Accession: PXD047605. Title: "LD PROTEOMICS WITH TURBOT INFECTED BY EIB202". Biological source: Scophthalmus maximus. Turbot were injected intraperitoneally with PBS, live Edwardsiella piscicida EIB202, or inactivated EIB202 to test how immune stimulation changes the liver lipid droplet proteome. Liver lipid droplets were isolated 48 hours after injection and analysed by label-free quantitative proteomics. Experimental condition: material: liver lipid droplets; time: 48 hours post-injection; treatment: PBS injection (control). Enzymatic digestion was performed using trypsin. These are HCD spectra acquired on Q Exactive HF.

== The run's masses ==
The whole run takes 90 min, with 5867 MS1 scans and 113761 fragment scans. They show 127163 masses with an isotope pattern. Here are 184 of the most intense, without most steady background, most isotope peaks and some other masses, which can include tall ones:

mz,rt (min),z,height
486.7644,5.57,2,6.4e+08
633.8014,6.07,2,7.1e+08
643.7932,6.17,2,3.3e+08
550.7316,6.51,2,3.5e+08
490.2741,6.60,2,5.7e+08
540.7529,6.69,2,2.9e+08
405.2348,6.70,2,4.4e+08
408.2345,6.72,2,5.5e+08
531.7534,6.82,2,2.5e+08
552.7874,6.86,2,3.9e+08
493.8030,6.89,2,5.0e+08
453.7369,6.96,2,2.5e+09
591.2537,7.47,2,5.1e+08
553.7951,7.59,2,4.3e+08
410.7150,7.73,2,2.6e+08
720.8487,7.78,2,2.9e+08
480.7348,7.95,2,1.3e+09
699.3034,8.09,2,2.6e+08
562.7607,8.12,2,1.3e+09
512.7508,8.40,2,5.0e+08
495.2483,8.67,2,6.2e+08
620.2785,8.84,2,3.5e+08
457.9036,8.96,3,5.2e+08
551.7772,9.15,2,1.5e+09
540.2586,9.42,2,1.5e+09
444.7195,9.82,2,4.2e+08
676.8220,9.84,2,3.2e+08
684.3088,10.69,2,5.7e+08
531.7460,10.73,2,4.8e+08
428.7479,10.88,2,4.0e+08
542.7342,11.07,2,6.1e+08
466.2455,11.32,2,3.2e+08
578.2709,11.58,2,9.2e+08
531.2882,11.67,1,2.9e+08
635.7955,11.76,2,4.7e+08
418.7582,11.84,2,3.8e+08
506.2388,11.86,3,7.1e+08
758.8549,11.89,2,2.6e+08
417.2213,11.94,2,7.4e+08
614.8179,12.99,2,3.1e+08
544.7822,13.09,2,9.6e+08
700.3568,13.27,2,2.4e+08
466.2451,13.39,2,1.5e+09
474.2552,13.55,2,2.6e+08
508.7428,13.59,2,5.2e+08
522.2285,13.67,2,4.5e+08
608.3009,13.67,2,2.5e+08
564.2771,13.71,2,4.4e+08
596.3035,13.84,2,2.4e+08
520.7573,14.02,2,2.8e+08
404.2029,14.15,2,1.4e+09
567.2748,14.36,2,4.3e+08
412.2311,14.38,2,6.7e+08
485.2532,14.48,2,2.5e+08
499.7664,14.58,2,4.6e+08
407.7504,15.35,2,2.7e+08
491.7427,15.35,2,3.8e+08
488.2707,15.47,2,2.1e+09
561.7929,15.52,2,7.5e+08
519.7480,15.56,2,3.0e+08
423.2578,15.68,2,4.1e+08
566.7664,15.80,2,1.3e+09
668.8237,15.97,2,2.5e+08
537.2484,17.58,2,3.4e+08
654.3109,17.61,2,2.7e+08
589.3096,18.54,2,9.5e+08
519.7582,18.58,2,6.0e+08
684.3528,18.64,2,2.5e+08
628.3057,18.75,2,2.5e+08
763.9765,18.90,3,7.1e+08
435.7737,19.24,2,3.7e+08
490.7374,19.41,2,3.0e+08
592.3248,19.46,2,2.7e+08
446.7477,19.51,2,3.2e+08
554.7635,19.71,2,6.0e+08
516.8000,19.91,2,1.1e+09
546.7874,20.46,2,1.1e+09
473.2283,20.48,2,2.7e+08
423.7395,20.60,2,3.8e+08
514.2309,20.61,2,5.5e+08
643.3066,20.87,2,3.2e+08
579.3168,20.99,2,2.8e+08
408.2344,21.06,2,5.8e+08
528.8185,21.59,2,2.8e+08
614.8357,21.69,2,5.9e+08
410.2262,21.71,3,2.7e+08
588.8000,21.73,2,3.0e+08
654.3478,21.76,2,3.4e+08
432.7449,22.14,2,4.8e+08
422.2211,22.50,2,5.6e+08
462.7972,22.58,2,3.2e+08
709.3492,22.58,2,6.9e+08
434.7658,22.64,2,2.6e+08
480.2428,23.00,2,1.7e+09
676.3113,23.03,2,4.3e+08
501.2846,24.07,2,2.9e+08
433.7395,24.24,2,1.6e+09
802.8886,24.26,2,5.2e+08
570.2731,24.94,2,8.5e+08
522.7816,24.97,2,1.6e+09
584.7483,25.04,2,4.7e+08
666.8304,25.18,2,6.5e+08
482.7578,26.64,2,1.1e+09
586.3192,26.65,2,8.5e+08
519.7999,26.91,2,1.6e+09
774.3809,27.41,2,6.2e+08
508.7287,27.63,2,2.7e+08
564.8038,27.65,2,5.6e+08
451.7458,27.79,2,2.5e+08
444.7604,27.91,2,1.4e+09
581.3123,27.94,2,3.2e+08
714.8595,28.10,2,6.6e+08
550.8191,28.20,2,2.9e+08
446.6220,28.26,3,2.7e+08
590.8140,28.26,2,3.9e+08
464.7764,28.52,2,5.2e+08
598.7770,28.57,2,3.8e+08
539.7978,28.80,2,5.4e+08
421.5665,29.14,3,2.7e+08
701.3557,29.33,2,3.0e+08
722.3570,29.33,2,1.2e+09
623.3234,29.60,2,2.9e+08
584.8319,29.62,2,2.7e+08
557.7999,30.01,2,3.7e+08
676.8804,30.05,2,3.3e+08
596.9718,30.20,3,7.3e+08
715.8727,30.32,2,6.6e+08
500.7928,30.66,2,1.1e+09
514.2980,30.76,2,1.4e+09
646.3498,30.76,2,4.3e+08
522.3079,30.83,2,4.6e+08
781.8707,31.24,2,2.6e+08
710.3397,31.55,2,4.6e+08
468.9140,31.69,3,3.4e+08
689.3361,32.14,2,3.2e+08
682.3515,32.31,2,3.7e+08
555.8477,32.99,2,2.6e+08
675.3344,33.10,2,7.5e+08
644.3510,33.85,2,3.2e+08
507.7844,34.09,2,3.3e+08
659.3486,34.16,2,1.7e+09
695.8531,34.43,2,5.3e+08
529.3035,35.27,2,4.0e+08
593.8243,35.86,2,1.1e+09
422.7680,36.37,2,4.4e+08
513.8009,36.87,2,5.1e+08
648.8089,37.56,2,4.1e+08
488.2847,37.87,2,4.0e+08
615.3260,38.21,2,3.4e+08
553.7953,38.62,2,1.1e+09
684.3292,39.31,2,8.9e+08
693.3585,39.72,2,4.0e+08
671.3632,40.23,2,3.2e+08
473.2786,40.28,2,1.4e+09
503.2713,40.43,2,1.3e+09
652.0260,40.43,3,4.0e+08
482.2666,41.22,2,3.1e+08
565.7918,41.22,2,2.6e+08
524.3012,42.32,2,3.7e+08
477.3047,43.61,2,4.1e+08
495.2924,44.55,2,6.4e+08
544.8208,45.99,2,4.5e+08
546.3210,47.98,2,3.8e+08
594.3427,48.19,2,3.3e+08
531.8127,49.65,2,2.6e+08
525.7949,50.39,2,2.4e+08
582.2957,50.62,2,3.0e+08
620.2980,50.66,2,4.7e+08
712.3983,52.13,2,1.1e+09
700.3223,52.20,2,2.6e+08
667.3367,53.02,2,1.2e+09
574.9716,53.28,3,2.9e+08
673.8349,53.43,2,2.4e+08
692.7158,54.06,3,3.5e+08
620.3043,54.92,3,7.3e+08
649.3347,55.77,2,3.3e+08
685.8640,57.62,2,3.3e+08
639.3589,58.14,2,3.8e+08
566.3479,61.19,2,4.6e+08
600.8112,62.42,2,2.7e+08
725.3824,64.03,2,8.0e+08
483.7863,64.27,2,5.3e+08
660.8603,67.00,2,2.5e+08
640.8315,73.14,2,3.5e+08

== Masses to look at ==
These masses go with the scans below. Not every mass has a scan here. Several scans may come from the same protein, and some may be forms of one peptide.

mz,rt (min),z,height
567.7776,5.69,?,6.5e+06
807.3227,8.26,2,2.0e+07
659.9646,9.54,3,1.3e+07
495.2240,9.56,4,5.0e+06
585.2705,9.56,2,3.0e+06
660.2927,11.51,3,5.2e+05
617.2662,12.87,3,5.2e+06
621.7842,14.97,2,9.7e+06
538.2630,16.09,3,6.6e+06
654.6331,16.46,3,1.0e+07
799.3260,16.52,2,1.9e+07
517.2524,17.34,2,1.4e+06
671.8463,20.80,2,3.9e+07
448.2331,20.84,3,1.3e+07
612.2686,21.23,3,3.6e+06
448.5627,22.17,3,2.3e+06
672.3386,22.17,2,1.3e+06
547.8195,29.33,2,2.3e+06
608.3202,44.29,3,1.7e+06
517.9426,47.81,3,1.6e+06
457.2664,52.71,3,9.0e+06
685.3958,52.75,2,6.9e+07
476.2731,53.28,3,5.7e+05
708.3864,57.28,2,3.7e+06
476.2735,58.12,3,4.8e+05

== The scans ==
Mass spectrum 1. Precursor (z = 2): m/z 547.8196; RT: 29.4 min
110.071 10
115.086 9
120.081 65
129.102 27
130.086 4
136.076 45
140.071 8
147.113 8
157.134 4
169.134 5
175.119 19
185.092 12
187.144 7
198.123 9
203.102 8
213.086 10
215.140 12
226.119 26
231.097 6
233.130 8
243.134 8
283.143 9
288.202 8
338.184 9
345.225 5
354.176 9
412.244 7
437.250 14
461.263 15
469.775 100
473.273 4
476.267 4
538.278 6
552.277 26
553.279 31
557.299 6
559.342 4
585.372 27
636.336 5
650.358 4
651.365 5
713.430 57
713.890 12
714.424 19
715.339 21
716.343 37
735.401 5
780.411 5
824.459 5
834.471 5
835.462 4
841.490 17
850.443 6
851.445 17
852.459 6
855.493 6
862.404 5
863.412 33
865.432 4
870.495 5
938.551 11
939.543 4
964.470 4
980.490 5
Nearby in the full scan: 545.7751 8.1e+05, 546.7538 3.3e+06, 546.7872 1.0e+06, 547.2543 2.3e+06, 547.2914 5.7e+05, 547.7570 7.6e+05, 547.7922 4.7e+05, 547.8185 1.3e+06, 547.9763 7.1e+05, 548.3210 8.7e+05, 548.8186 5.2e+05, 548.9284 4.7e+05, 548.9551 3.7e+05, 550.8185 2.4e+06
Ion assignments:
175.119: y1
288.202: y2
585.372: y5
713.430: y7
841.490: y8
938.551: y9
469.775: y9²⁺
824.459: y8-NH3
412.244: y8-H2O²⁺
461.263: y9-NH3²⁺
129.102: a2
226.119: internal-GAP
354.176: internal-PQGA
ID: GVPQGAPLSLR, very strong
Protein: PH domain-containing protein (SMAX5B_016721, A0A2U9B2T8)
Likely co-fragmented peptide: ETFYDVYR, charge 2, m/z 546.75; its peaks: b2 231.097, y2 338.184, y3 437.250, y4 552.277, y5 715.339, y6 862.404

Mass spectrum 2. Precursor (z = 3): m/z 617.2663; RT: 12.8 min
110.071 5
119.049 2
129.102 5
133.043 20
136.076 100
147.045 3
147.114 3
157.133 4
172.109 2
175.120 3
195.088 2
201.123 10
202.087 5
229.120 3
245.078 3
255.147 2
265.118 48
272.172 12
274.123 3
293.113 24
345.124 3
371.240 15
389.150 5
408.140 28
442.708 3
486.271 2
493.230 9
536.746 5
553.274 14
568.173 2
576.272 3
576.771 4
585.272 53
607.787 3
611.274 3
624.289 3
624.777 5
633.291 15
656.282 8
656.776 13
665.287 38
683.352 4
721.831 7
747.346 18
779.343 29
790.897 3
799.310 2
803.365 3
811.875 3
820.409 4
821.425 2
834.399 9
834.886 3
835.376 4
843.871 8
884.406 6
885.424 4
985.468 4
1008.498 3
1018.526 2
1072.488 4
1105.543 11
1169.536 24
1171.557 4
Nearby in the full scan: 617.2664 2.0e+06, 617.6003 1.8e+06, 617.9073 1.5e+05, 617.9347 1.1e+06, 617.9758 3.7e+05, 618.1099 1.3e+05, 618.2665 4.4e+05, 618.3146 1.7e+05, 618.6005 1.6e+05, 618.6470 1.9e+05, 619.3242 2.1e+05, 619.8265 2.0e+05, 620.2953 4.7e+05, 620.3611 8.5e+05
Ion assignments:
175.120: y1
272.172: y2
371.240: y3
486.271: y4
747.346: y6
884.406: y7
442.708: y7²⁺
493.230: y8²⁺
1072.488: y9
536.746: y9²⁺
1169.536: y10
585.272: y10²⁺
665.287: y11²⁺
721.831: y12²⁺
779.343: y13²⁺
843.871: y14²⁺
293.113: b2
408.140: b3
255.147: y2-NH3
683.352: y6-CH4SO
820.409: y7-CH4SO
1105.543: y10-CH4SO
553.274: y10-CH4SO²⁺
576.272: y10-H2O²⁺
633.291: y11-CH4SO²⁺
656.282: y11-H2O²⁺
656.776: y11-NH3²⁺
265.118: a2
201.123: internal-DI-CO
229.120: internal-DI
245.078: internal-ED
274.123: internal-IC(cam)
345.124: internal-C(cam)PS
389.150: internal-DIC(cam)
110.071: imm H
133.043: imm C(cam)
136.076: imm Y
576.771: y10-H2O²⁺ isotope
ID: YEDIC(cam)PSTHNM(ox)DVPR, very strong
Protein: Eukaryotic translation initiation factor 5A (LOC118285859, A0A8D3B0X8)

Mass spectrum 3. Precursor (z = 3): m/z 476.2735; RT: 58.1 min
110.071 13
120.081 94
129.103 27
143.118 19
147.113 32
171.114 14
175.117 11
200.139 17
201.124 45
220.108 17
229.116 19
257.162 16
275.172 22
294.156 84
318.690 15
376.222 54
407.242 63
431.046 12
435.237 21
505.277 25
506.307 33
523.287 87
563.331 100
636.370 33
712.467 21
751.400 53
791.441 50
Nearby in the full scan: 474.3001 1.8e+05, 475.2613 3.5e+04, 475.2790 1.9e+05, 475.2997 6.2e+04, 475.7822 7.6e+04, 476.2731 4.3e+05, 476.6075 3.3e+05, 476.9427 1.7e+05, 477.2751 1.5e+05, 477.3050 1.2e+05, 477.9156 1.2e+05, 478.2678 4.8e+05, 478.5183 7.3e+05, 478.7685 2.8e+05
Ion assignments:
147.113: y1
275.172: y2
376.222: y3
523.287: y4
636.370: y5
318.690: y5²⁺
751.400: y6
294.156: b2
407.242: b3
506.307: b4
563.331: b5
791.441: b7
257.162: y2-H2O
505.277: y4-H2O
129.103: a1
143.118: internal-GI-CO
171.114: internal-GI
110.071: imm H
120.081: imm F
ID: (cam)-VHLVGIDIFTQK, weak or VH(cam)LVGIDIFTQK, very weak
Protein: Eukaryotic translation initiation factor 5A (LOC118285859, A0A8D3B0X8), if the peptide is right

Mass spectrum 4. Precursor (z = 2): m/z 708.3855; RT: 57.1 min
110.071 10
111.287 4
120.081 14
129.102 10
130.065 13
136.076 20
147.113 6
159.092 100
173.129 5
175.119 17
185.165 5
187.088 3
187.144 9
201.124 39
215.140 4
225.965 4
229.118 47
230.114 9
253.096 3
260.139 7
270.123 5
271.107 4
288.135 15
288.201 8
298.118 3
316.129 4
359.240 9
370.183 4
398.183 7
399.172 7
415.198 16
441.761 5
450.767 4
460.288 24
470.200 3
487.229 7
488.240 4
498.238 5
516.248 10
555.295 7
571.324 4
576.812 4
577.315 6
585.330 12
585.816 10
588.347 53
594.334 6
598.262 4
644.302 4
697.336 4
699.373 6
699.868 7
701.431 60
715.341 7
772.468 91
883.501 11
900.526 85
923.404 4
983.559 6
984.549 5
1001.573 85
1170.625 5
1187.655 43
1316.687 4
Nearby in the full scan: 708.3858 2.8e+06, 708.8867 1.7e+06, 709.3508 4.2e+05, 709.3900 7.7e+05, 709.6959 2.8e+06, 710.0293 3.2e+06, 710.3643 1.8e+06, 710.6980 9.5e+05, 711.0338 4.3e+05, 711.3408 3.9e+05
Ion assignments:
175.119: y1
288.201: y2
359.240: y3
460.288: y4
588.347: y5
701.431: y6
772.468: y7
900.526: y8
450.767: y8²⁺
1001.573: y9
1187.655: y10
594.334: y10²⁺
1316.687: y11
229.118: b2
415.198: b3
516.248: b4
644.302: b5
715.341: b6
571.324: y5-NH3
883.501: y8-NH3
441.761: y8-H2O²⁺
983.559: y9-H2O
984.549: y9-NH3
1170.625: y10-NH3
585.330: y10-H2O²⁺
585.816: y10-NH3²⁺
498.238: b4-H2O
697.336: b6-H2O
201.124: a2
699.868: p-NH3²⁺
230.114: internal-TQ
260.139: internal-WT-CO
270.123: internal-WT-H2O
288.135: internal-WT
298.118: internal-EW-H2O
316.129: internal-EW
487.229: internal-WTQA
159.092: imm W
ID: VEWTQAIQTALR, very strong
Protein: PH domain-containing protein (SMAX5B_016721, A0A2U9B2T8)

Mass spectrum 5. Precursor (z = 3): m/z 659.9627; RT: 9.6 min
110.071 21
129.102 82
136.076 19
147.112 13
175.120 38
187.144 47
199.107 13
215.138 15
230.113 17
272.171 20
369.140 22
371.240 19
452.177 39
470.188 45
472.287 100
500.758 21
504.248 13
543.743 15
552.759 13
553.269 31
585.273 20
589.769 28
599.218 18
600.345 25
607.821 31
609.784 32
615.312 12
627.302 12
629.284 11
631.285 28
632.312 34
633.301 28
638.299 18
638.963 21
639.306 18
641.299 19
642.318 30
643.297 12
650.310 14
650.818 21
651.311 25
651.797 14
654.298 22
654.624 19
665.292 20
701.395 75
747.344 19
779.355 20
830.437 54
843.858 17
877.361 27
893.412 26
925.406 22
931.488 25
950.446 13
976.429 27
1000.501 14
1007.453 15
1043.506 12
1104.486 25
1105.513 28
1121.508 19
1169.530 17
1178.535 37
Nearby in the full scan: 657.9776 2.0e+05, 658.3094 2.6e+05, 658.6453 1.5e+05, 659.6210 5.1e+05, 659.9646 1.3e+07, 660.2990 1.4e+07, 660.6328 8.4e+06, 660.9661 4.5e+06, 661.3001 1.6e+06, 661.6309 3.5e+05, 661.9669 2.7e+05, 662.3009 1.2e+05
Compared with scan 2, the neutral mass is about 128.09 Da heavier. The peaks in common include scan 2's y2, y3, y6, y10, y10²⁺, y11²⁺, y13²⁺ and y14²⁺.
Ion assignments:
175.120: y1
272.171: y2
371.240: y3
633.301: y5
747.344: y6
1169.530: y10
585.273: y10²⁺
665.292: y11²⁺
779.355: y13²⁺
843.858: y14²⁺
925.406: y15²⁺
553.269: y10-CH4SO²⁺
654.298: p-NH3³⁺
110.071: imm H
136.076: imm Y
ID: KYEDIC(cam)PSTHNM(ox)DVPR, very strong
Protein: Eukaryotic translation initiation factor 5A (LOC118285859, A0A8D3B0X8)

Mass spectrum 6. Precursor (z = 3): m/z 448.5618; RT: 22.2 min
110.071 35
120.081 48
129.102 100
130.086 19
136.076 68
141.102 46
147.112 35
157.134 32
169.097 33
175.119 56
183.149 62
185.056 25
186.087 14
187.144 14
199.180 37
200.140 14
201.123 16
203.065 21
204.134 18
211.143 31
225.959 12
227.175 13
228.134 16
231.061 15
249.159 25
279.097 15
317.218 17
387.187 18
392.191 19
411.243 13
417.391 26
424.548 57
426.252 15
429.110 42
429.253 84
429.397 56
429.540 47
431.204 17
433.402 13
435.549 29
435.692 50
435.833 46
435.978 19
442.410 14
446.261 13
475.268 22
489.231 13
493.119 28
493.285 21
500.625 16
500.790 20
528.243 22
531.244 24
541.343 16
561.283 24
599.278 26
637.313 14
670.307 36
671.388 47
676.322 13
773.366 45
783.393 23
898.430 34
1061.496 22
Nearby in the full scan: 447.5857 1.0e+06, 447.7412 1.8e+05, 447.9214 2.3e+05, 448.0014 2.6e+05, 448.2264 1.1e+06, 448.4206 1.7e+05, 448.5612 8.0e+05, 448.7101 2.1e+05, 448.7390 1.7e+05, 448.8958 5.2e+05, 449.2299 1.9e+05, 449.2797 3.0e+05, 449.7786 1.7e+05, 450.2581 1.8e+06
Ion assignments:
147.112: y1
204.134: y2
317.218: y3
446.261: y4
561.283: y5
676.322: y6
773.366: y7
387.187: y7²⁺
231.061: b2
783.393: b7
392.191: b7²⁺
599.278: b11²⁺
129.102: y1-H2O
130.086: y1-NH3
203.065: a2
ID: DDLKVPDN(deam)ELGK, very strong
Protein: Eukaryotic translation initiation factor 5A (LOC118285859, A0A8D3B0X8)

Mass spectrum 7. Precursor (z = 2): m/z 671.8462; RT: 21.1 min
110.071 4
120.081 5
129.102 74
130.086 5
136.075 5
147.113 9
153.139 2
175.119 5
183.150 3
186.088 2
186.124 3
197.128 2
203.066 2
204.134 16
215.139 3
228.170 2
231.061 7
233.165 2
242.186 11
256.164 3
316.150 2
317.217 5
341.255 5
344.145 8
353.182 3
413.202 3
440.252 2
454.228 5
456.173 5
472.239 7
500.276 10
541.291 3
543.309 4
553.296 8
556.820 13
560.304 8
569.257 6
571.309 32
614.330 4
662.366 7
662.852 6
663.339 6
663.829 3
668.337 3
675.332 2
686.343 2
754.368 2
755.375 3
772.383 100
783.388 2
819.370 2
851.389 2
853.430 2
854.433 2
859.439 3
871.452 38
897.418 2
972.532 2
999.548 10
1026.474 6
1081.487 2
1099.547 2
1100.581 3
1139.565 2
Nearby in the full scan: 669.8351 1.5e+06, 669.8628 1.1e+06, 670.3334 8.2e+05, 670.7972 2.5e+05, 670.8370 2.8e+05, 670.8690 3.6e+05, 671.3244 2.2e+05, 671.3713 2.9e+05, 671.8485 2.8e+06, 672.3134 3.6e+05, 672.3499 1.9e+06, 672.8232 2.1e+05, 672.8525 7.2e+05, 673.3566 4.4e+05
Compared with scan 6, the neutral mass is about 0.99 Da lighter. Shared peaks include that scan's b2, b7, y1, y2 and y3. Moved by the same mass: scan 6's y5 to 560.304, y6 to 675.332, y7 to 772.383.
Ion assignments:
147.113: y1
204.134: y2
317.217: y3
560.304: y5
675.332: y6
772.383: y7
871.452: y8
999.548: y9
500.276: y9²⁺
556.820: y10²⁺
614.330: y11²⁺
231.061: b2
344.145: b3
472.239: b4
571.309: b5
783.388: b7
1026.474: b9
1139.565: b10
129.102: y1-H2O
130.086: y1-NH3
186.124: y2-H2O
754.368: y7-H2O
854.433: y8-NH3
454.228: b4-H2O
553.296: b5-H2O
203.066: a2
316.150: a3
663.339: p-NH3²⁺
197.128: internal-VP
228.170: internal-KV
242.186: internal-LK
341.255: internal-LKV
440.252: internal-KVPD
456.173: internal-PDNE
569.257: internal-PDNEL
ID: DDLKVPDNELGK, very strong
Protein: Eukaryotic translation initiation factor 5A (LOC118285859, A0A8D3B0X8)

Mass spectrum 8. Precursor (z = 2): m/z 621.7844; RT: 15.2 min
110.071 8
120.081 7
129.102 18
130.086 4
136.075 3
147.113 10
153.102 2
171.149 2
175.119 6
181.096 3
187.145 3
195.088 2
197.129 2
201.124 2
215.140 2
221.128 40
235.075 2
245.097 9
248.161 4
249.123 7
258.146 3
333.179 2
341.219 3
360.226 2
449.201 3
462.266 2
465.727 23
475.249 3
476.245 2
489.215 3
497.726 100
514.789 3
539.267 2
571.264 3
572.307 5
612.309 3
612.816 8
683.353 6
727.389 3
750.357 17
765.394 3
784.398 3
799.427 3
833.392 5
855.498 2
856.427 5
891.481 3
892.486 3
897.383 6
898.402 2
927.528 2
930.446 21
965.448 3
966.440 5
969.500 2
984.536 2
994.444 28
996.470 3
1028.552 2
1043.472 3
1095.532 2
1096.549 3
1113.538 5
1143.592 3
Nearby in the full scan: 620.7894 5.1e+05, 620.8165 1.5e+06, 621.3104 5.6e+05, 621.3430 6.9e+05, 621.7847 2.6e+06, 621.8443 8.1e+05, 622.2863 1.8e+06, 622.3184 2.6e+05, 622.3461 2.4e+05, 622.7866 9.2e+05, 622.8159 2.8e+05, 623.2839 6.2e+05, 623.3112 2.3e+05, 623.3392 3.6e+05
Ion assignments:
175.119: y1
462.266: y4
750.357: y6
449.201: y7²⁺
994.444: y8
497.726: y8²⁺
571.264: y9²⁺
249.123: b2
833.392: y7-CH4SO
930.446: y8-CH4SO
465.727: y8-CH4SO²⁺
489.215: y8-NH3²⁺
221.128: a2
201.124: internal-SL
245.097: internal-PM(ox)
120.081: imm F
ID: TFPM(ox)QC(cam)SSLR, very strong
Protein: Eukaryotic translation initiation factor 5A (LOC118285859, A0A8D3B0X8)

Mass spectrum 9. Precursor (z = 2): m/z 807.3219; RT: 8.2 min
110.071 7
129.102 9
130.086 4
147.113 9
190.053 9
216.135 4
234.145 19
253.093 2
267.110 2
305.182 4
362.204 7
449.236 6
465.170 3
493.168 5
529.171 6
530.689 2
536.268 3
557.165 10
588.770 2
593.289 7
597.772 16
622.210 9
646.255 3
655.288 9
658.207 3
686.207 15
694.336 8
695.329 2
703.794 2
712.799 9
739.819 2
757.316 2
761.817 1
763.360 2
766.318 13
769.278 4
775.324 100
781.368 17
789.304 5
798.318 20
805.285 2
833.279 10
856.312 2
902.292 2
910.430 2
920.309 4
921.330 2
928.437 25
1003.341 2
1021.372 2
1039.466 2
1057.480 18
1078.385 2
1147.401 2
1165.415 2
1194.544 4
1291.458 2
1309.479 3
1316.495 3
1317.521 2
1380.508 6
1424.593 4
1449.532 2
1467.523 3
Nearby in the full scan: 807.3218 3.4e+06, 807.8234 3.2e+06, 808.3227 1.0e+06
Ion assignments:
147.113: y1
234.145: y2
305.182: y3
362.204: y4
449.236: y5
536.268: y6
593.289: y7
694.336: y8
781.368: y9
928.437: y10
1057.480: y11
1194.544: y12
597.772: y12²⁺
655.288: y13²⁺
1424.593: y14
712.799: y14²⁺
190.053: b1
557.165: b4
686.207: b5
833.279: b6
920.309: b7
1078.385: b9
1165.415: b10
1380.508: b13
1467.523: b14
129.102: y1-H2O
130.086: y1-NH3
216.135: y2-H2O
763.360: y9-H2O
910.430: y10-H2O
1039.466: y11-H2O
588.770: y12-H2O²⁺
703.794: y14-H2O²⁺
493.168: b4-CH4SO
622.210: b5-CH4SO
769.278: b6-CH4SO
856.312: b7-CH4SO
902.292: b7-H2O
1003.341: b8-H2O
530.689: b9-H2O²⁺
1147.401: b10-H2O
1291.458: b12-H2O
1316.495: b13-CH4SO
1449.532: b14-H2O
529.171: a4
805.285: a6
775.324: p-CH4SO²⁺
798.318: p-H2O²⁺
253.093: internal-DH
267.110: internal-HE
110.071: imm H
ID: (ac)-M(ox)DDHEFSTGSSGASK, very strong
Protein: Eukaryotic translation initiation factor 5A (LOC118285859, A0A8D3B0X8)

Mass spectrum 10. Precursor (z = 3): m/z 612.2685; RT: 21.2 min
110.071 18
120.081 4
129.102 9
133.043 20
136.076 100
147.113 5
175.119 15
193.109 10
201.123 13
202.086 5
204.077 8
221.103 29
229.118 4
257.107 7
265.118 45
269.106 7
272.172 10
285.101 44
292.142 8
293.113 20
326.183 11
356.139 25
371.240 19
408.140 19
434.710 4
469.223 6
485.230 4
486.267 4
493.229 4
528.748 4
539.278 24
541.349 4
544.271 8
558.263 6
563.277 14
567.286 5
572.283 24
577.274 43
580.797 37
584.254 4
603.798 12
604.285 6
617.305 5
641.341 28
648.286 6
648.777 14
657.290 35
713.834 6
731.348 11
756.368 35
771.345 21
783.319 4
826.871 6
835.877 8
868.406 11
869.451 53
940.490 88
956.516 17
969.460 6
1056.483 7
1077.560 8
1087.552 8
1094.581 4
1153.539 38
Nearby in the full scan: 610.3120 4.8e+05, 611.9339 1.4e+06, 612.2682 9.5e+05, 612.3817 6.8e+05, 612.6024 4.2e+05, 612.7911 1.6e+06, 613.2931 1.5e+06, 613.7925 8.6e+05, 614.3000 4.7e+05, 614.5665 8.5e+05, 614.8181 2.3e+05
Ion assignments:
175.119: y1
272.172: y2
371.240: y3
486.267: y4
617.305: y5
731.348: y6
868.406: y7
434.710: y7²⁺
969.460: y8
485.230: y8²⁺
1056.483: y9
528.748: y9²⁺
1153.539: y10
577.274: y10²⁺
657.290: y11²⁺
713.834: y12²⁺
771.345: y13²⁺
835.877: y14²⁺
293.113: b2
408.140: b3
648.286: y11-H2O²⁺
648.777: y11-NH3²⁺
826.871: y14-H2O²⁺
265.118: a2
201.123: internal-DI-CO
229.118: internal-DI
110.071: imm H
133.043: imm C(cam)
136.076: imm Y
ID: YEDIC(cam)PSTHNMDVPR with an M+1 precursor, very strong
Protein: Eukaryotic translation initiation factor 5A (LOC118285859, A0A8D3B0X8)

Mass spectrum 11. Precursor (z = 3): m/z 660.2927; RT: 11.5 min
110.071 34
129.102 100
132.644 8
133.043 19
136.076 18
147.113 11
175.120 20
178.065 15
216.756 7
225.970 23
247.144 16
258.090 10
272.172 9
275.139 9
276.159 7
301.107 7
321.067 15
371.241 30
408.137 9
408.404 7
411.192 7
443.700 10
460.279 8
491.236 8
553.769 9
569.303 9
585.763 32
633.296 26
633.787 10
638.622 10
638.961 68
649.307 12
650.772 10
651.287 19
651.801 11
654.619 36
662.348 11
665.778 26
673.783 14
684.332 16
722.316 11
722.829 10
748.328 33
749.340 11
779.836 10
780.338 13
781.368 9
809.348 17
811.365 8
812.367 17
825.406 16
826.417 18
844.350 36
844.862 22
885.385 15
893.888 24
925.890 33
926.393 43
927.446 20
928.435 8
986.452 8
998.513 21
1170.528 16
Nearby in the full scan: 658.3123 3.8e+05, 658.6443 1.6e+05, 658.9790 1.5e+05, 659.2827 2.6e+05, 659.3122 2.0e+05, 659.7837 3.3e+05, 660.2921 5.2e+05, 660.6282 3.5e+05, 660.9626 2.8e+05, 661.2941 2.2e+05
Against scan 5, this peptide measures about 0.99 Da heavier. Recurring here: that scan's y1, y2, y3 and y5. Moved by the same mass, divided by the ion's charge: that scan's y6 to 748.328, y10 to 1170.528, y10²⁺ to 585.763, y11²⁺ to 665.778, y13²⁺ to 779.836.
Ion assignments:
175.120: y1
272.172: y2
371.241: y3
633.296: y5
748.328: y6
885.385: y7
986.452: y8
1170.528: y10
585.763: y10²⁺
665.778: y11²⁺
722.316: y12²⁺
779.836: y13²⁺
844.350: y14²⁺
925.890: y15²⁺
649.307: b5
809.348: b6
673.783: b11²⁺
569.303: y5-CH4SO
684.332: y6-CH4SO
275.139: b2-NH3
893.888: b15-H2O²⁺
638.961: p-CH4SO³⁺
654.619: p-NH3³⁺
258.090: internal-C(cam)P
408.137: internal-YED
110.071: imm H
133.043: imm C(cam)
136.076: imm Y
780.338: y13²⁺ isotope
926.393: y15²⁺ isotope
ID: KYEDIC(cam)PSTHN(deam)M(ox)DVPR, very strong
Protein: Eukaryotic translation initiation factor 5A (LOC118285859, A0A8D3B0X8)

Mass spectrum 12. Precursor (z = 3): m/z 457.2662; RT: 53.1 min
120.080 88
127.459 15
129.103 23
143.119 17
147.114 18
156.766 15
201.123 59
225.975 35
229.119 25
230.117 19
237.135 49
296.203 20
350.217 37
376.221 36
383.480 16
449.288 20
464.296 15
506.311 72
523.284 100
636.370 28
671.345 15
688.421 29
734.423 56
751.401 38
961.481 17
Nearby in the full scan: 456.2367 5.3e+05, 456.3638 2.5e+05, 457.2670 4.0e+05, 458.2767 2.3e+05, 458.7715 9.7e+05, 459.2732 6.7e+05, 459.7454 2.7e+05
Ion assignments:
147.114: y1
376.221: y3
523.284: y4
636.370: y5
751.401: y6
237.135: b2
350.217: b3
449.288: b4
506.311: b5
734.423: b7
129.103: y1-H2O
201.123: internal-ID-CO
229.119: internal-ID
120.080: imm F
ID: VHLVGIDIFTQK, very strong
Protein: Eukaryotic translation initiation factor 5A (LOC118285859, A0A8D3B0X8)

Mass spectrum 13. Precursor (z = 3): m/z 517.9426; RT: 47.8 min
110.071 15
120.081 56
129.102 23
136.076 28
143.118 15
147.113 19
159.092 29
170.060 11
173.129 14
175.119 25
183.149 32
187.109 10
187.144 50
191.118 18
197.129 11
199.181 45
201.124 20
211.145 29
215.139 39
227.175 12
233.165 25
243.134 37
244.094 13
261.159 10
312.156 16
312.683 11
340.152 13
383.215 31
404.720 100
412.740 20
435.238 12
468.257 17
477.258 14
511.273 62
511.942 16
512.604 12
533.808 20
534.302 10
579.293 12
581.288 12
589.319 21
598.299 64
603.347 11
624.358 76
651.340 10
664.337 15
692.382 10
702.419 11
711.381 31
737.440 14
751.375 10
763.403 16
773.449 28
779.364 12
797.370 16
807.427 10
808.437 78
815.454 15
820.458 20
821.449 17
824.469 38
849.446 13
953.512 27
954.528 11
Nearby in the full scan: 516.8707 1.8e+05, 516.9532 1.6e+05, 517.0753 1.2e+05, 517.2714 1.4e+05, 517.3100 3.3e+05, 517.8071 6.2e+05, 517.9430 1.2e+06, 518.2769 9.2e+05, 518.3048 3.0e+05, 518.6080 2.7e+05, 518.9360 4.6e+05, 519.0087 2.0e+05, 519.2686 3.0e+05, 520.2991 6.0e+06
Ion assignments:
175.119: y1
383.215: y3
511.273: y4
624.358: y5
312.683: y5²⁺
737.440: y6
824.469: y7
412.740: y7²⁺
953.512: y8
477.258: y8²⁺
533.808: y9²⁺
244.094: b2
468.257: y8-H2O²⁺
589.319: y10-H2O²⁺
340.152: b3-NH3
581.288: b5-H2O
797.370: b7-H2O
511.942: p-H2O³⁺
110.071: imm H
ID: QDLEIESIIQHAR, very strong
Protein: PH domain-containing protein (SMAX5B_016721, A0A2U9B2T8)

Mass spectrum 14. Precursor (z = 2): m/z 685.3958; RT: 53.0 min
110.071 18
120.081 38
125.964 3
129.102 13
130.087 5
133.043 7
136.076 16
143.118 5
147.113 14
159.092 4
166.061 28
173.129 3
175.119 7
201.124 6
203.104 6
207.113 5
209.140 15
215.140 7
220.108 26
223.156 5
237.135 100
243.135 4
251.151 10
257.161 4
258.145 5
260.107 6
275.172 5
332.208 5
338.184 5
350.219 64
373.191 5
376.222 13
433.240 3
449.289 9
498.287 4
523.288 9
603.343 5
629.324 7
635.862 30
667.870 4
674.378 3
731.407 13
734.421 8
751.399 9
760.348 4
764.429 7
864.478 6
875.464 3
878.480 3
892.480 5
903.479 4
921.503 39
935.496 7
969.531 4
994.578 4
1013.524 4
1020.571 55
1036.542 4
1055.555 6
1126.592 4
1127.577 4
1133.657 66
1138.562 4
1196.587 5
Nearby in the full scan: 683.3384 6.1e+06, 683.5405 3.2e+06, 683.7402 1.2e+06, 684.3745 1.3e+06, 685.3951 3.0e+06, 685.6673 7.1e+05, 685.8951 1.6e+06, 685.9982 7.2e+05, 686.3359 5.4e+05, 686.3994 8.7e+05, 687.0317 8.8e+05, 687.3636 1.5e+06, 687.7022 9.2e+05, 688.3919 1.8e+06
The same neutral mass as scan 12, at another charge and at about the same time. Shared peaks include that scan's b2, b3, b4, b7, y1, y3, y4 and y6.
Ion assignments:
147.113: y1
275.172: y2
376.222: y3
523.288: y4
751.399: y6
864.478: y7
921.503: y8
1020.571: y9
1133.657: y10
635.862: y11²⁺
237.135: b2
350.219: b3
449.289: b4
734.421: b7
994.578: b9
129.102: y1-H2O
130.087: y1-NH3
257.161: y2-H2O
258.145: y2-NH3
332.208: b3-H2O
603.343: b11-H2O²⁺
209.140: a2
223.156: internal-HL-CO
251.151: internal-HL
110.071: imm H
120.081: imm F
ID: VHLVGIDIFTQK, very strong
Protein: Eukaryotic translation initiation factor 5A (LOC118285859, A0A8D3B0X8)
Likely co-fragmented peptide: VC(cam)LLGC(cam)GVC(cam)TGFGAAVNTAK, charge 3, m/z 685.67; its peaks: b2 260.107, b3 373.191, y4 433.240, y8 731.407, b7 760.348, y9 878.480, y10 935.496, y11 1036.542

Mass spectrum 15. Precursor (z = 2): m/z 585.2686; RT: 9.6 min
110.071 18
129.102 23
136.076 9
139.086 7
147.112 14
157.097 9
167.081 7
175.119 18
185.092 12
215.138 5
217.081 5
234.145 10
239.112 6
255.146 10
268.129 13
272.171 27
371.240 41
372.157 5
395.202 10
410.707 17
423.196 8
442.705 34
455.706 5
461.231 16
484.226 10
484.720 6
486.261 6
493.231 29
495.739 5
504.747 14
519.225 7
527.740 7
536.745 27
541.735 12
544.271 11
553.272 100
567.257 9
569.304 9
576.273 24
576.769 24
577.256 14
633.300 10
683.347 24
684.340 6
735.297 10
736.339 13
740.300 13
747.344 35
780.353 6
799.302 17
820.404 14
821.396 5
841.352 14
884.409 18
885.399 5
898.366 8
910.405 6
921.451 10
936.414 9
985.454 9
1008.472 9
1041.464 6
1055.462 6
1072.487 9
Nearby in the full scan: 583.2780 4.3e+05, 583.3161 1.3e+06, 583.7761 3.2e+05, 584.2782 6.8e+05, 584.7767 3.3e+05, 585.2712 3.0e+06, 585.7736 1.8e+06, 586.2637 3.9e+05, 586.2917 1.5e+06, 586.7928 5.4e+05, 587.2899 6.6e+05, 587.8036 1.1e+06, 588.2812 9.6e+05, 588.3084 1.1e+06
Compared with scan 2, this peptide measures about 680.25 Da lighter. The peaks in common include scan 2's y3, y4, y6, y7, y7²⁺, y8²⁺, y9 and y9²⁺.
Ion assignments:
175.119: y1
272.171: y2
371.240: y3
486.261: y4
633.300: y5
747.344: y6
884.409: y7
442.705: y7²⁺
985.454: y8
493.231: y8²⁺
1072.487: y9
536.745: y9²⁺
185.092: b2
423.196: b4
799.302: b7
898.366: b8
255.146: y2-NH3
569.304: y5-CH4SO
683.347: y6-CH4SO
820.404: y7-CH4SO
410.707: y7-CH4SO²⁺
921.451: y8-CH4SO
461.231: y8-CH4SO²⁺
484.226: y8-H2O²⁺
484.720: y8-NH3²⁺
1055.462: y9-NH3
504.747: y9-CH4SO²⁺
527.740: y9-H2O²⁺
167.081: b2-H2O
268.129: b3-H2O
519.225: b5-H2O
157.097: a2
395.202: a4
553.272: p-CH4SO²⁺
576.273: p-H2O²⁺
239.112: internal-TH
110.071: imm H
ID: PSTHNM(ox)DVPR, strong
Protein: Eukaryotic translation initiation factor 5A (LOC118285859, A0A8D3B0X8)

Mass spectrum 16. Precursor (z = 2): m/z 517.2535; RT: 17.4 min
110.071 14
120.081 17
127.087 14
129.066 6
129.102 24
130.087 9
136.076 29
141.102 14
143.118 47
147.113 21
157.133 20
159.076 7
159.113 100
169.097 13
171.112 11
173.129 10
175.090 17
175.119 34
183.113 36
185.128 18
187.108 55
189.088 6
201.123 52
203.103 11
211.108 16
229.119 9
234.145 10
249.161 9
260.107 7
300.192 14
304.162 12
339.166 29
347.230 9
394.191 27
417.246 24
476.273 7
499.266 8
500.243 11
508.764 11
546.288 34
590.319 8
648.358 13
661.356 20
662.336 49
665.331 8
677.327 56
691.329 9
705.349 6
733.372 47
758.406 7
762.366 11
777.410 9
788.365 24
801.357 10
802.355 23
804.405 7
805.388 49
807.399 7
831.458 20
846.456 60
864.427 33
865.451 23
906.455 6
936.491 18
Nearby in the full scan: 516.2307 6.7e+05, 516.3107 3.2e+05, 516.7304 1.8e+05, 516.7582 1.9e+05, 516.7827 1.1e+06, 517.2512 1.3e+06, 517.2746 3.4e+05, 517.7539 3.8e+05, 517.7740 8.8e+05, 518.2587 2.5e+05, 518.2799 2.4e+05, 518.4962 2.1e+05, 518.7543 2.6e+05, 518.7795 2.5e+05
Ion assignments:
175.119: y1
304.162: y2
417.246: y3
546.288: y4
677.327: y5
339.166: y5²⁺
805.388: y6
229.119: b2
788.365: y6-NH3
394.191: y6-H2O²⁺
211.108: b2-H2O
201.123: a2
ID: EVQMELER, very strong
Protein: PH domain-containing protein (SMAX5B_016721, A0A2U9B2T8)

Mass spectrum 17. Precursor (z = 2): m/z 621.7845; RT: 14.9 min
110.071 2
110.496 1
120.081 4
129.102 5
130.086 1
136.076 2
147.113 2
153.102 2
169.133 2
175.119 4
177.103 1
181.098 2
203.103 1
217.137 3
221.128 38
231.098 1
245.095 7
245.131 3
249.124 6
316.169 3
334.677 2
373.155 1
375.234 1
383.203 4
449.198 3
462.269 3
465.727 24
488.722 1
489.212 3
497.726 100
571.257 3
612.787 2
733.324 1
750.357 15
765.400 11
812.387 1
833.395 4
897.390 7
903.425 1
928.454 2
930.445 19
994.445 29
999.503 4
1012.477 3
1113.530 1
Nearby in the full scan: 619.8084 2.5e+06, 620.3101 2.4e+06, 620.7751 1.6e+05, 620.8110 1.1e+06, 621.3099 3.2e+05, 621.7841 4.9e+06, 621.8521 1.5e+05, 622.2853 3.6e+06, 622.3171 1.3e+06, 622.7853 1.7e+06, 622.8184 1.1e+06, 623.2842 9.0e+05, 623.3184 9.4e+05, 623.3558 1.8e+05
Same precursor as scan 8 and at about the same time. Shared peaks include scan 8's b2, y1, y4, y6, y7²⁺, y8, y8²⁺ and y9²⁺.
Ion assignments:
175.119: y1
375.234: y3
462.269: y4
750.357: y6
897.390: y7
449.198: y7²⁺
994.445: y8
497.726: y8²⁺
571.257: y9²⁺
249.124: b2
733.324: y6-NH3
833.395: y7-CH4SO
930.445: y8-CH4SO
465.727: y8-CH4SO²⁺
488.722: y8-H2O²⁺
489.212: y8-NH3²⁺
221.128: a2
245.095: internal-PM(ox)
373.155: internal-PM(ox)Q
120.081: imm F
ID: TFPM(ox)QC(cam)SSLR, very strong
Protein: Eukaryotic translation initiation factor 5A (LOC118285859, A0A8D3B0X8)

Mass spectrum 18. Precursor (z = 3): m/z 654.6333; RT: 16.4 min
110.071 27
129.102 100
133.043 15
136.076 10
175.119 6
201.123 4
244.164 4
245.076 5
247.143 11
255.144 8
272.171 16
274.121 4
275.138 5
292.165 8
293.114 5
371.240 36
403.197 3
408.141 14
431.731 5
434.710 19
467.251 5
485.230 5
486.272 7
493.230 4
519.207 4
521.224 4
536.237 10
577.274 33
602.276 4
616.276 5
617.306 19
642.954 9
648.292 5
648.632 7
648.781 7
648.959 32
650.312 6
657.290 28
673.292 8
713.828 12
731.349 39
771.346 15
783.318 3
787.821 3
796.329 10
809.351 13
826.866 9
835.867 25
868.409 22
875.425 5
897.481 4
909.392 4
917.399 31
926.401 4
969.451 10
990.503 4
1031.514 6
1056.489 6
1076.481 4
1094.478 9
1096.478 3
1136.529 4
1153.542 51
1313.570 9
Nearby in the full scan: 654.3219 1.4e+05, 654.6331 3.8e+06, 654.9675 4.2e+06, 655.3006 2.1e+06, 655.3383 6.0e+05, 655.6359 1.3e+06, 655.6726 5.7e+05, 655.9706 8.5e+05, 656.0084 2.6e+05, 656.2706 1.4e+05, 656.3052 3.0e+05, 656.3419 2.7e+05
Relative to scan 5, this peptide measures about 15.99 Da lighter. Recurring here: that scan's y1, y2 and y3. Shifted by that mass, divided by the ion's charge: scan 5's y5 to 617.306, y6 to 731.349, y10 to 1153.542, y10²⁺ to 577.274, y11²⁺ to 657.290.
Ion assignments:
175.119: y1
272.171: y2
371.240: y3
486.272: y4
617.306: y5
731.349: y6
868.409: y7
434.710: y7²⁺
969.451: y8
485.230: y8²⁺
1056.489: y9
1153.542: y10
577.274: y10²⁺
1313.570: y11
657.290: y11²⁺
713.828: y12²⁺
771.346: y13²⁺
835.867: y14²⁺
917.399: y15²⁺
292.165: b2
536.237: b4
809.351: b6
1094.478: b9
616.276: b10²⁺
673.292: b11²⁺
796.329: b13²⁺
255.144: y2-NH3
648.781: y11-NH3²⁺
826.866: y14-H2O²⁺
275.138: b2-NH3
403.197: b3-H2O
519.207: b4-NH3
1076.481: b9-H2O
787.821: b13-NH3²⁺
648.632: p-H2O³⁺
648.959: p-NH3³⁺
245.076: internal-ED
274.121: internal-IC(cam)
293.114: internal-YE
408.141: internal-YED
521.224: internal-YEDI
110.071: imm H
133.043: imm C(cam)
136.076: imm Y
ID: KYEDIC(cam)PSTHNMDVPR, very strong
Protein: Eukaryotic translation initiation factor 5A (LOC118285859, A0A8D3B0X8)

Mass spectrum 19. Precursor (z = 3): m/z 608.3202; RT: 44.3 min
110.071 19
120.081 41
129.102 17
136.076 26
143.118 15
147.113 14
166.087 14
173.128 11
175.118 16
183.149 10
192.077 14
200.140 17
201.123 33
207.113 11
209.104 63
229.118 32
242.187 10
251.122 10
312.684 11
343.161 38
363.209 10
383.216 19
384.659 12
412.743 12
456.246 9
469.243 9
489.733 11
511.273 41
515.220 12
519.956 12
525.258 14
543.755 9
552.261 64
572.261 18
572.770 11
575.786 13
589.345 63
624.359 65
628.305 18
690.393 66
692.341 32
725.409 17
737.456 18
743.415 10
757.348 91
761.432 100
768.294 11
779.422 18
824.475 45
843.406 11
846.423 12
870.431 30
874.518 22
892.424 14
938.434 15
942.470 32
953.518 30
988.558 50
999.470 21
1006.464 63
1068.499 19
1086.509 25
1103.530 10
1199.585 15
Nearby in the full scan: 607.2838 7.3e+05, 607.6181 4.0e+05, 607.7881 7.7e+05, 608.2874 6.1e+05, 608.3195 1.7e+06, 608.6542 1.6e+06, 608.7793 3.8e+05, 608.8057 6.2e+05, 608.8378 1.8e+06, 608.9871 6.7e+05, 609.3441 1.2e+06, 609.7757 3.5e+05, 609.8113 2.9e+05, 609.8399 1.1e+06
Compared with scan 13, this peptide measures about 271.13 Da heavier. Shared peaks include that scan's y1, y3, y4, y5, y5²⁺, y7, y7²⁺ and y8. Moved by the same mass: that scan's b2 to 515.220 (b4 here).
Ion assignments:
175.118: y1
383.216: y3
511.273: y4
624.359: y5
312.684: y5²⁺
824.475: y7
412.743: y7²⁺
953.518: y8
515.220: b4
628.305: b5
757.348: b6
870.431: b7
999.470: b8
1086.509: b9
543.755: b9²⁺
1199.585: b10
1068.499: b9-H2O
110.071: imm H
ID: DRQDLEIESIIQHAR, very strong
Protein: PH domain-containing protein (SMAX5B_016721, A0A2U9B2T8)
Likely co-fragmented peptide: VENLATPIFGR, charge 2, m/z 608.84; its peaks: b2 229.118, b3 343.161, b4 456.246, y5 589.345, y6 690.393, y7 761.432, y8 874.518, y9 988.558

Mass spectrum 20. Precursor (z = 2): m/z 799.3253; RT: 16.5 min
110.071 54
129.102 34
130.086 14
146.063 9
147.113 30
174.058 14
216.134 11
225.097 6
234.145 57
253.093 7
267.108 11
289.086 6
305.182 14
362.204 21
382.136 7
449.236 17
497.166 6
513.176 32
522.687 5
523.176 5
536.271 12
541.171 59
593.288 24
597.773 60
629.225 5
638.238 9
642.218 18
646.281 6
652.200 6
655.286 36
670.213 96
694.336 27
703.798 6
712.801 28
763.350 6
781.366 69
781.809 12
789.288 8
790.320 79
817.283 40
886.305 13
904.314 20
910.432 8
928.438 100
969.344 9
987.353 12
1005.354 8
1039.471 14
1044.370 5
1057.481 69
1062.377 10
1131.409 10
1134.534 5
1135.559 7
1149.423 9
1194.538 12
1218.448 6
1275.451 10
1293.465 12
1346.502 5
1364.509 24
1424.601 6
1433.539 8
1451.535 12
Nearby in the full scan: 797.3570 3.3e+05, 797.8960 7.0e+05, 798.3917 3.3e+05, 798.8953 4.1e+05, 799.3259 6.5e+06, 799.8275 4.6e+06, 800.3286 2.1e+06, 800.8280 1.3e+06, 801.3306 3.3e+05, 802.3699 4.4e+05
Against scan 9, the neutral mass is about 15.99 Da lighter. Shared peaks include that scan's y9, y10, y11, y12, y12²⁺, y13²⁺, y14 and y14²⁺. Moved by the same mass: scan 9's b1 to 174.058, b4 to 541.171, b5 to 670.213, b6 to 817.283, b7 to 904.314.
Ion assignments:
147.113: y1
234.145: y2
305.182: y3
362.204: y4
449.236: y5
536.271: y6
593.288: y7
694.336: y8
781.366: y9
928.438: y10
1057.481: y11
1194.538: y12
597.773: y12²⁺
655.286: y13²⁺
1424.601: y14
712.801: y14²⁺
174.058: b1
289.086: b2
541.171: b4
670.213: b5
817.283: b6
904.314: b7
1005.354: b8
1062.377: b9
1149.423: b10
1293.465: b12
1364.509: b13
1451.535: b14
129.102: y1-H2O
130.086: y1-NH3
216.134: y2-H2O
910.432: y10-H2O
1039.471: y11-H2O
646.281: y13-H2O²⁺
703.798: y14-H2O²⁺
652.200: b5-H2O
886.305: b7-H2O
987.353: b8-H2O
1044.370: b9-H2O
522.687: b9-H2O²⁺
1131.409: b10-H2O
1218.448: b11-H2O
1275.451: b12-H2O
638.238: b12-H2O²⁺
1346.502: b13-H2O
1433.539: b14-H2O
146.063: a1
513.176: a4
642.218: a5
789.288: a6
790.320: p-H2O²⁺
225.097: internal-DH-CO
253.093: internal-DH
267.108: internal-HE
382.136: internal-DHE
497.166: internal-DDHE
110.071: imm H
ID: (ac)-MDDHEFSTGSSGASK, very strong
Protein: Eukaryotic translation initiation factor 5A (LOC118285859, A0A8D3B0X8)

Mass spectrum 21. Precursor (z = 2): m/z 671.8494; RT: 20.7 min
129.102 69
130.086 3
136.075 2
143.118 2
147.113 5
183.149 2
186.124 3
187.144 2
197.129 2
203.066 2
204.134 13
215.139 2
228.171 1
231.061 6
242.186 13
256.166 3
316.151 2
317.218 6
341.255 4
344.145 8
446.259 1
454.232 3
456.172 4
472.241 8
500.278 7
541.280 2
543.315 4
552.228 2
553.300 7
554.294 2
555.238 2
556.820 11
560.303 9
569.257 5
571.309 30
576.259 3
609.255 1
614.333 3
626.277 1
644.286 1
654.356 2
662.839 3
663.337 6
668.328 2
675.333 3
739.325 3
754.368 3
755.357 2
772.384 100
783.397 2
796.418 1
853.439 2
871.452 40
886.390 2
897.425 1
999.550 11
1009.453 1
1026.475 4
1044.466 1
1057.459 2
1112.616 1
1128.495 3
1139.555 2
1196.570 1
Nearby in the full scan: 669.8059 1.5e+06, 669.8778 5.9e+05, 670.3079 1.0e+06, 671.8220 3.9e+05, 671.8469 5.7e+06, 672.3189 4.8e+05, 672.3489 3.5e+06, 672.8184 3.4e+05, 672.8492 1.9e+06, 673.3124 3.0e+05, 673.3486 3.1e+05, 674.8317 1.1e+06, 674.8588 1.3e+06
Same precursor as scan 7 and at about the same time. Shared peaks include that scan's y5, y6, y7, y8, y9, y9²⁺, y10²⁺ and y11²⁺.
Ion assignments:
147.113: y1
204.134: y2
317.218: y3
446.259: y4
560.303: y5
675.333: y6
772.384: y7
871.452: y8
999.550: y9
500.278: y9²⁺
556.820: y10²⁺
614.333: y11²⁺
231.061: b2
344.145: b3
472.241: b4
571.309: b5
897.425: b8
1026.475: b9
1139.555: b10
1196.570: b11
129.102: y1-H2O
130.086: y1-NH3
186.124: y2-H2O
754.368: y7-H2O
755.357: y7-NH3
853.439: y8-H2O
454.232: b4-H2O
553.300: b5-H2O
1009.453: b9-NH3
203.066: a2
316.151: a3
543.315: a5
662.839: p-H2O²⁺
663.337: p-NH3²⁺
197.129: internal-VP
228.171: internal-KV
242.186: internal-LK
341.255: internal-LKV
456.172: internal-PDNE
569.257: internal-PDNEL
626.277: internal-PDNELG
ID: DDLKVPDNELGK, very strong
Protein: Eukaryotic translation initiation factor 5A (LOC118285859, A0A8D3B0X8)

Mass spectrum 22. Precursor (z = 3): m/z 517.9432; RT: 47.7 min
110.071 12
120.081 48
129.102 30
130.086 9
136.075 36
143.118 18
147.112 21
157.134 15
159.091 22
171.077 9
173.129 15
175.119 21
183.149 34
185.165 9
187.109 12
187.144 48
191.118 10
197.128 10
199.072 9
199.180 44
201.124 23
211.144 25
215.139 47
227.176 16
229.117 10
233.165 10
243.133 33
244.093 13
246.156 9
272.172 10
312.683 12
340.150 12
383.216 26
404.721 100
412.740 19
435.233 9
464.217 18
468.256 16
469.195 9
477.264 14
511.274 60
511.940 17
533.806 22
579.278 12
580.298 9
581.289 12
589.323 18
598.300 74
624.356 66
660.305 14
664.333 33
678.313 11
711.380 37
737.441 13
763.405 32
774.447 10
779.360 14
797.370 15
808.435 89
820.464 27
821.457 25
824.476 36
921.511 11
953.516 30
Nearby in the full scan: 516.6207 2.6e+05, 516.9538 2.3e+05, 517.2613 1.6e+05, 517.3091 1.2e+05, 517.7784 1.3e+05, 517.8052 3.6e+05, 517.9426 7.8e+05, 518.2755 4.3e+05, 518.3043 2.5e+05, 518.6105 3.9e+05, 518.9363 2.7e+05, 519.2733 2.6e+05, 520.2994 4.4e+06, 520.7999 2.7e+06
Same precursor as scan 13 and at about the same time. Shared peaks include that scan's y5, y5²⁺, y6, y7, y7²⁺, y8, y8²⁺ and y9²⁺.
Ion assignments:
175.119: y1
246.156: y2
383.216: y3
511.274: y4
624.356: y5
312.683: y5²⁺
737.441: y6
824.476: y7
412.740: y7²⁺
953.516: y8
477.264: y8²⁺
533.806: y9²⁺
244.093: b2
468.256: y8-H2O²⁺
589.323: y10-H2O²⁺
340.150: b3-NH3
469.195: b4-NH3
581.289: b5-H2O
797.370: b7-H2O
511.940: p-H2O³⁺
110.071: imm H
ID: QDLEIESIIQHAR, very strong
Protein: PH domain-containing protein (SMAX5B_016721, A0A2U9B2T8)

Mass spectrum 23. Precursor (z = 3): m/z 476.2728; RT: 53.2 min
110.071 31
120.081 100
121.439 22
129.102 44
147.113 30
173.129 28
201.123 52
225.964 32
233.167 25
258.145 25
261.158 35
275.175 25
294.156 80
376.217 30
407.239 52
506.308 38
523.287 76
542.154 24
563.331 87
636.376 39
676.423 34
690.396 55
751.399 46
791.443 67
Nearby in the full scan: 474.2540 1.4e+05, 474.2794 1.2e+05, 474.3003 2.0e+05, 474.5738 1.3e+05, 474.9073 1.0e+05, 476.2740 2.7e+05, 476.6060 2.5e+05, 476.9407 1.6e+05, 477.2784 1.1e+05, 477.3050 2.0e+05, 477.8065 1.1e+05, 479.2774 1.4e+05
Against scan 14, the neutral mass is about 57.02 Da heavier. Shared peaks include that scan's y1, y2, y3, y4 and y6. Shifted by that mass: scan 14's b2 to 294.156, b3 to 407.239, b4 to 506.308, b7 to 791.443.
Ion assignments:
147.113: y1
275.175: y2
376.217: y3
523.287: y4
636.376: y5
751.399: y6
294.156: b2
407.239: b3
506.308: b4
563.331: b5
676.423: b6
791.443: b7
258.145: y2-NH3
129.102: a1
233.167: internal-IF-CO
261.158: internal-IF
110.071: imm H
120.081: imm F
ID: (cam)-VHLVGIDIFTQK, weak or VH(cam)LVGIDIFTQK, very weak
Protein: Eukaryotic translation initiation factor 5A (LOC118285859, A0A8D3B0X8), if the peptide is right

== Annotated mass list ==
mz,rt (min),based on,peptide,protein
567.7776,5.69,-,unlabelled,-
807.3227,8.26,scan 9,(ac)-M(ox)DDHEFSTGSSGASK,Eukaryotic translation initiation factor 5A (A0A8D3B0X8)
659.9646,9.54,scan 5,KYEDIC(cam)PSTHNM(ox)DVPR,Eukaryotic translation initiation factor 5A (A0A8D3B0X8)
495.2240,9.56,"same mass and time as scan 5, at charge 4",KYEDIC(cam)PSTHNM(ox)DVPR,Eukaryotic translation initiation factor 5A (A0A8D3B0X8)
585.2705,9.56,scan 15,PSTHNM(ox)DVPR,Eukaryotic translation initiation factor 5A (A0A8D3B0X8)
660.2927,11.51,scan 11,KYEDIC(cam)PSTHN(deam)M(ox)DVPR,Eukaryotic translation initiation factor 5A (A0A8D3B0X8)
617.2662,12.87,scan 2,YEDIC(cam)PSTHNM(ox)DVPR,Eukaryotic translation initiation factor 5A (A0A8D3B0X8)
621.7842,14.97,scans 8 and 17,TFPM(ox)QC(cam)SSLR,Eukaryotic translation initiation factor 5A (A0A8D3B0X8)
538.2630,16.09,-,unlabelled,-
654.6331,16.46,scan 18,KYEDIC(cam)PSTHNMDVPR,Eukaryotic translation initiation factor 5A (A0A8D3B0X8)
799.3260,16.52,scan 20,(ac)-MDDHEFSTGSSGASK,Eukaryotic translation initiation factor 5A (A0A8D3B0X8)
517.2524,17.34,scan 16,EVQMELER,PH domain-containing protein (A0A2U9B2T8)
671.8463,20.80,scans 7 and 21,DDLKVPDNELGK,Eukaryotic translation initiation factor 5A (A0A8D3B0X8)
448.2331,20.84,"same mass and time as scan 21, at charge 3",DDLKVPDNELGK,Eukaryotic translation initiation factor 5A (A0A8D3B0X8)
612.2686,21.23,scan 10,YEDIC(cam)PSTHNMDVPR with an M+1 precursor,Eukaryotic translation initiation factor 5A (A0A8D3B0X8)
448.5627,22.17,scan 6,DDLKVPDN(deam)ELGK,Eukaryotic translation initiation factor 5A (A0A8D3B0X8)
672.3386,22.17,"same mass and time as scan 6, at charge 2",DDLKVPDN(deam)ELGK,Eukaryotic translation initiation factor 5A (A0A8D3B0X8)
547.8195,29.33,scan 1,GVPQGAPLSLR,PH domain-containing protein (A0A2U9B2T8)
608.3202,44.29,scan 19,DRQDLEIESIIQHAR,PH domain-containing protein (A0A2U9B2T8)
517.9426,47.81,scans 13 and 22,QDLEIESIIQHAR,PH domain-containing protein (A0A2U9B2T8)
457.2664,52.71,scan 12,VHLVGIDIFTQK,Eukaryotic translation initiation factor 5A (A0A8D3B0X8)
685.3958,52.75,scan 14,VHLVGIDIFTQK,Eukaryotic translation initiation factor 5A (A0A8D3B0X8)
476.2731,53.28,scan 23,(cam)-VHLVGIDIFTQK (uncertain),"Eukaryotic translation initiation factor 5A (A0A8D3B0X8), if the peptide is right"
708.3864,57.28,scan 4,VEWTQAIQTALR,PH domain-containing protein (A0A2U9B2T8)
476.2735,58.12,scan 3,(cam)-VHLVGIDIFTQK (uncertain),"Eukaryotic translation initiation factor 5A (A0A8D3B0X8), if the peptide is right"

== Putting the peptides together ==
- Scans 1, 4, 13, 16, 19 and 22: 5 peptides of PH domain-containing protein (SMAX5B_016721, A0A2U9B2T8). These scans cover residues 105-115, 298-309, 365-379 and 398-405 of its 632 residues.
- Scans 2, 5, 6, 7, 8, 9, 10, 11, 12, 14, 15, 17, 18, 20 and 21: 7 peptides of Eukaryotic translation initiation factor 5A (LOC118285859, A0A8D3B0X8). These scans cover residues 1-25, 55-82 and 109-120 of its 154 residues. Scans 3 and 23 may belong here too.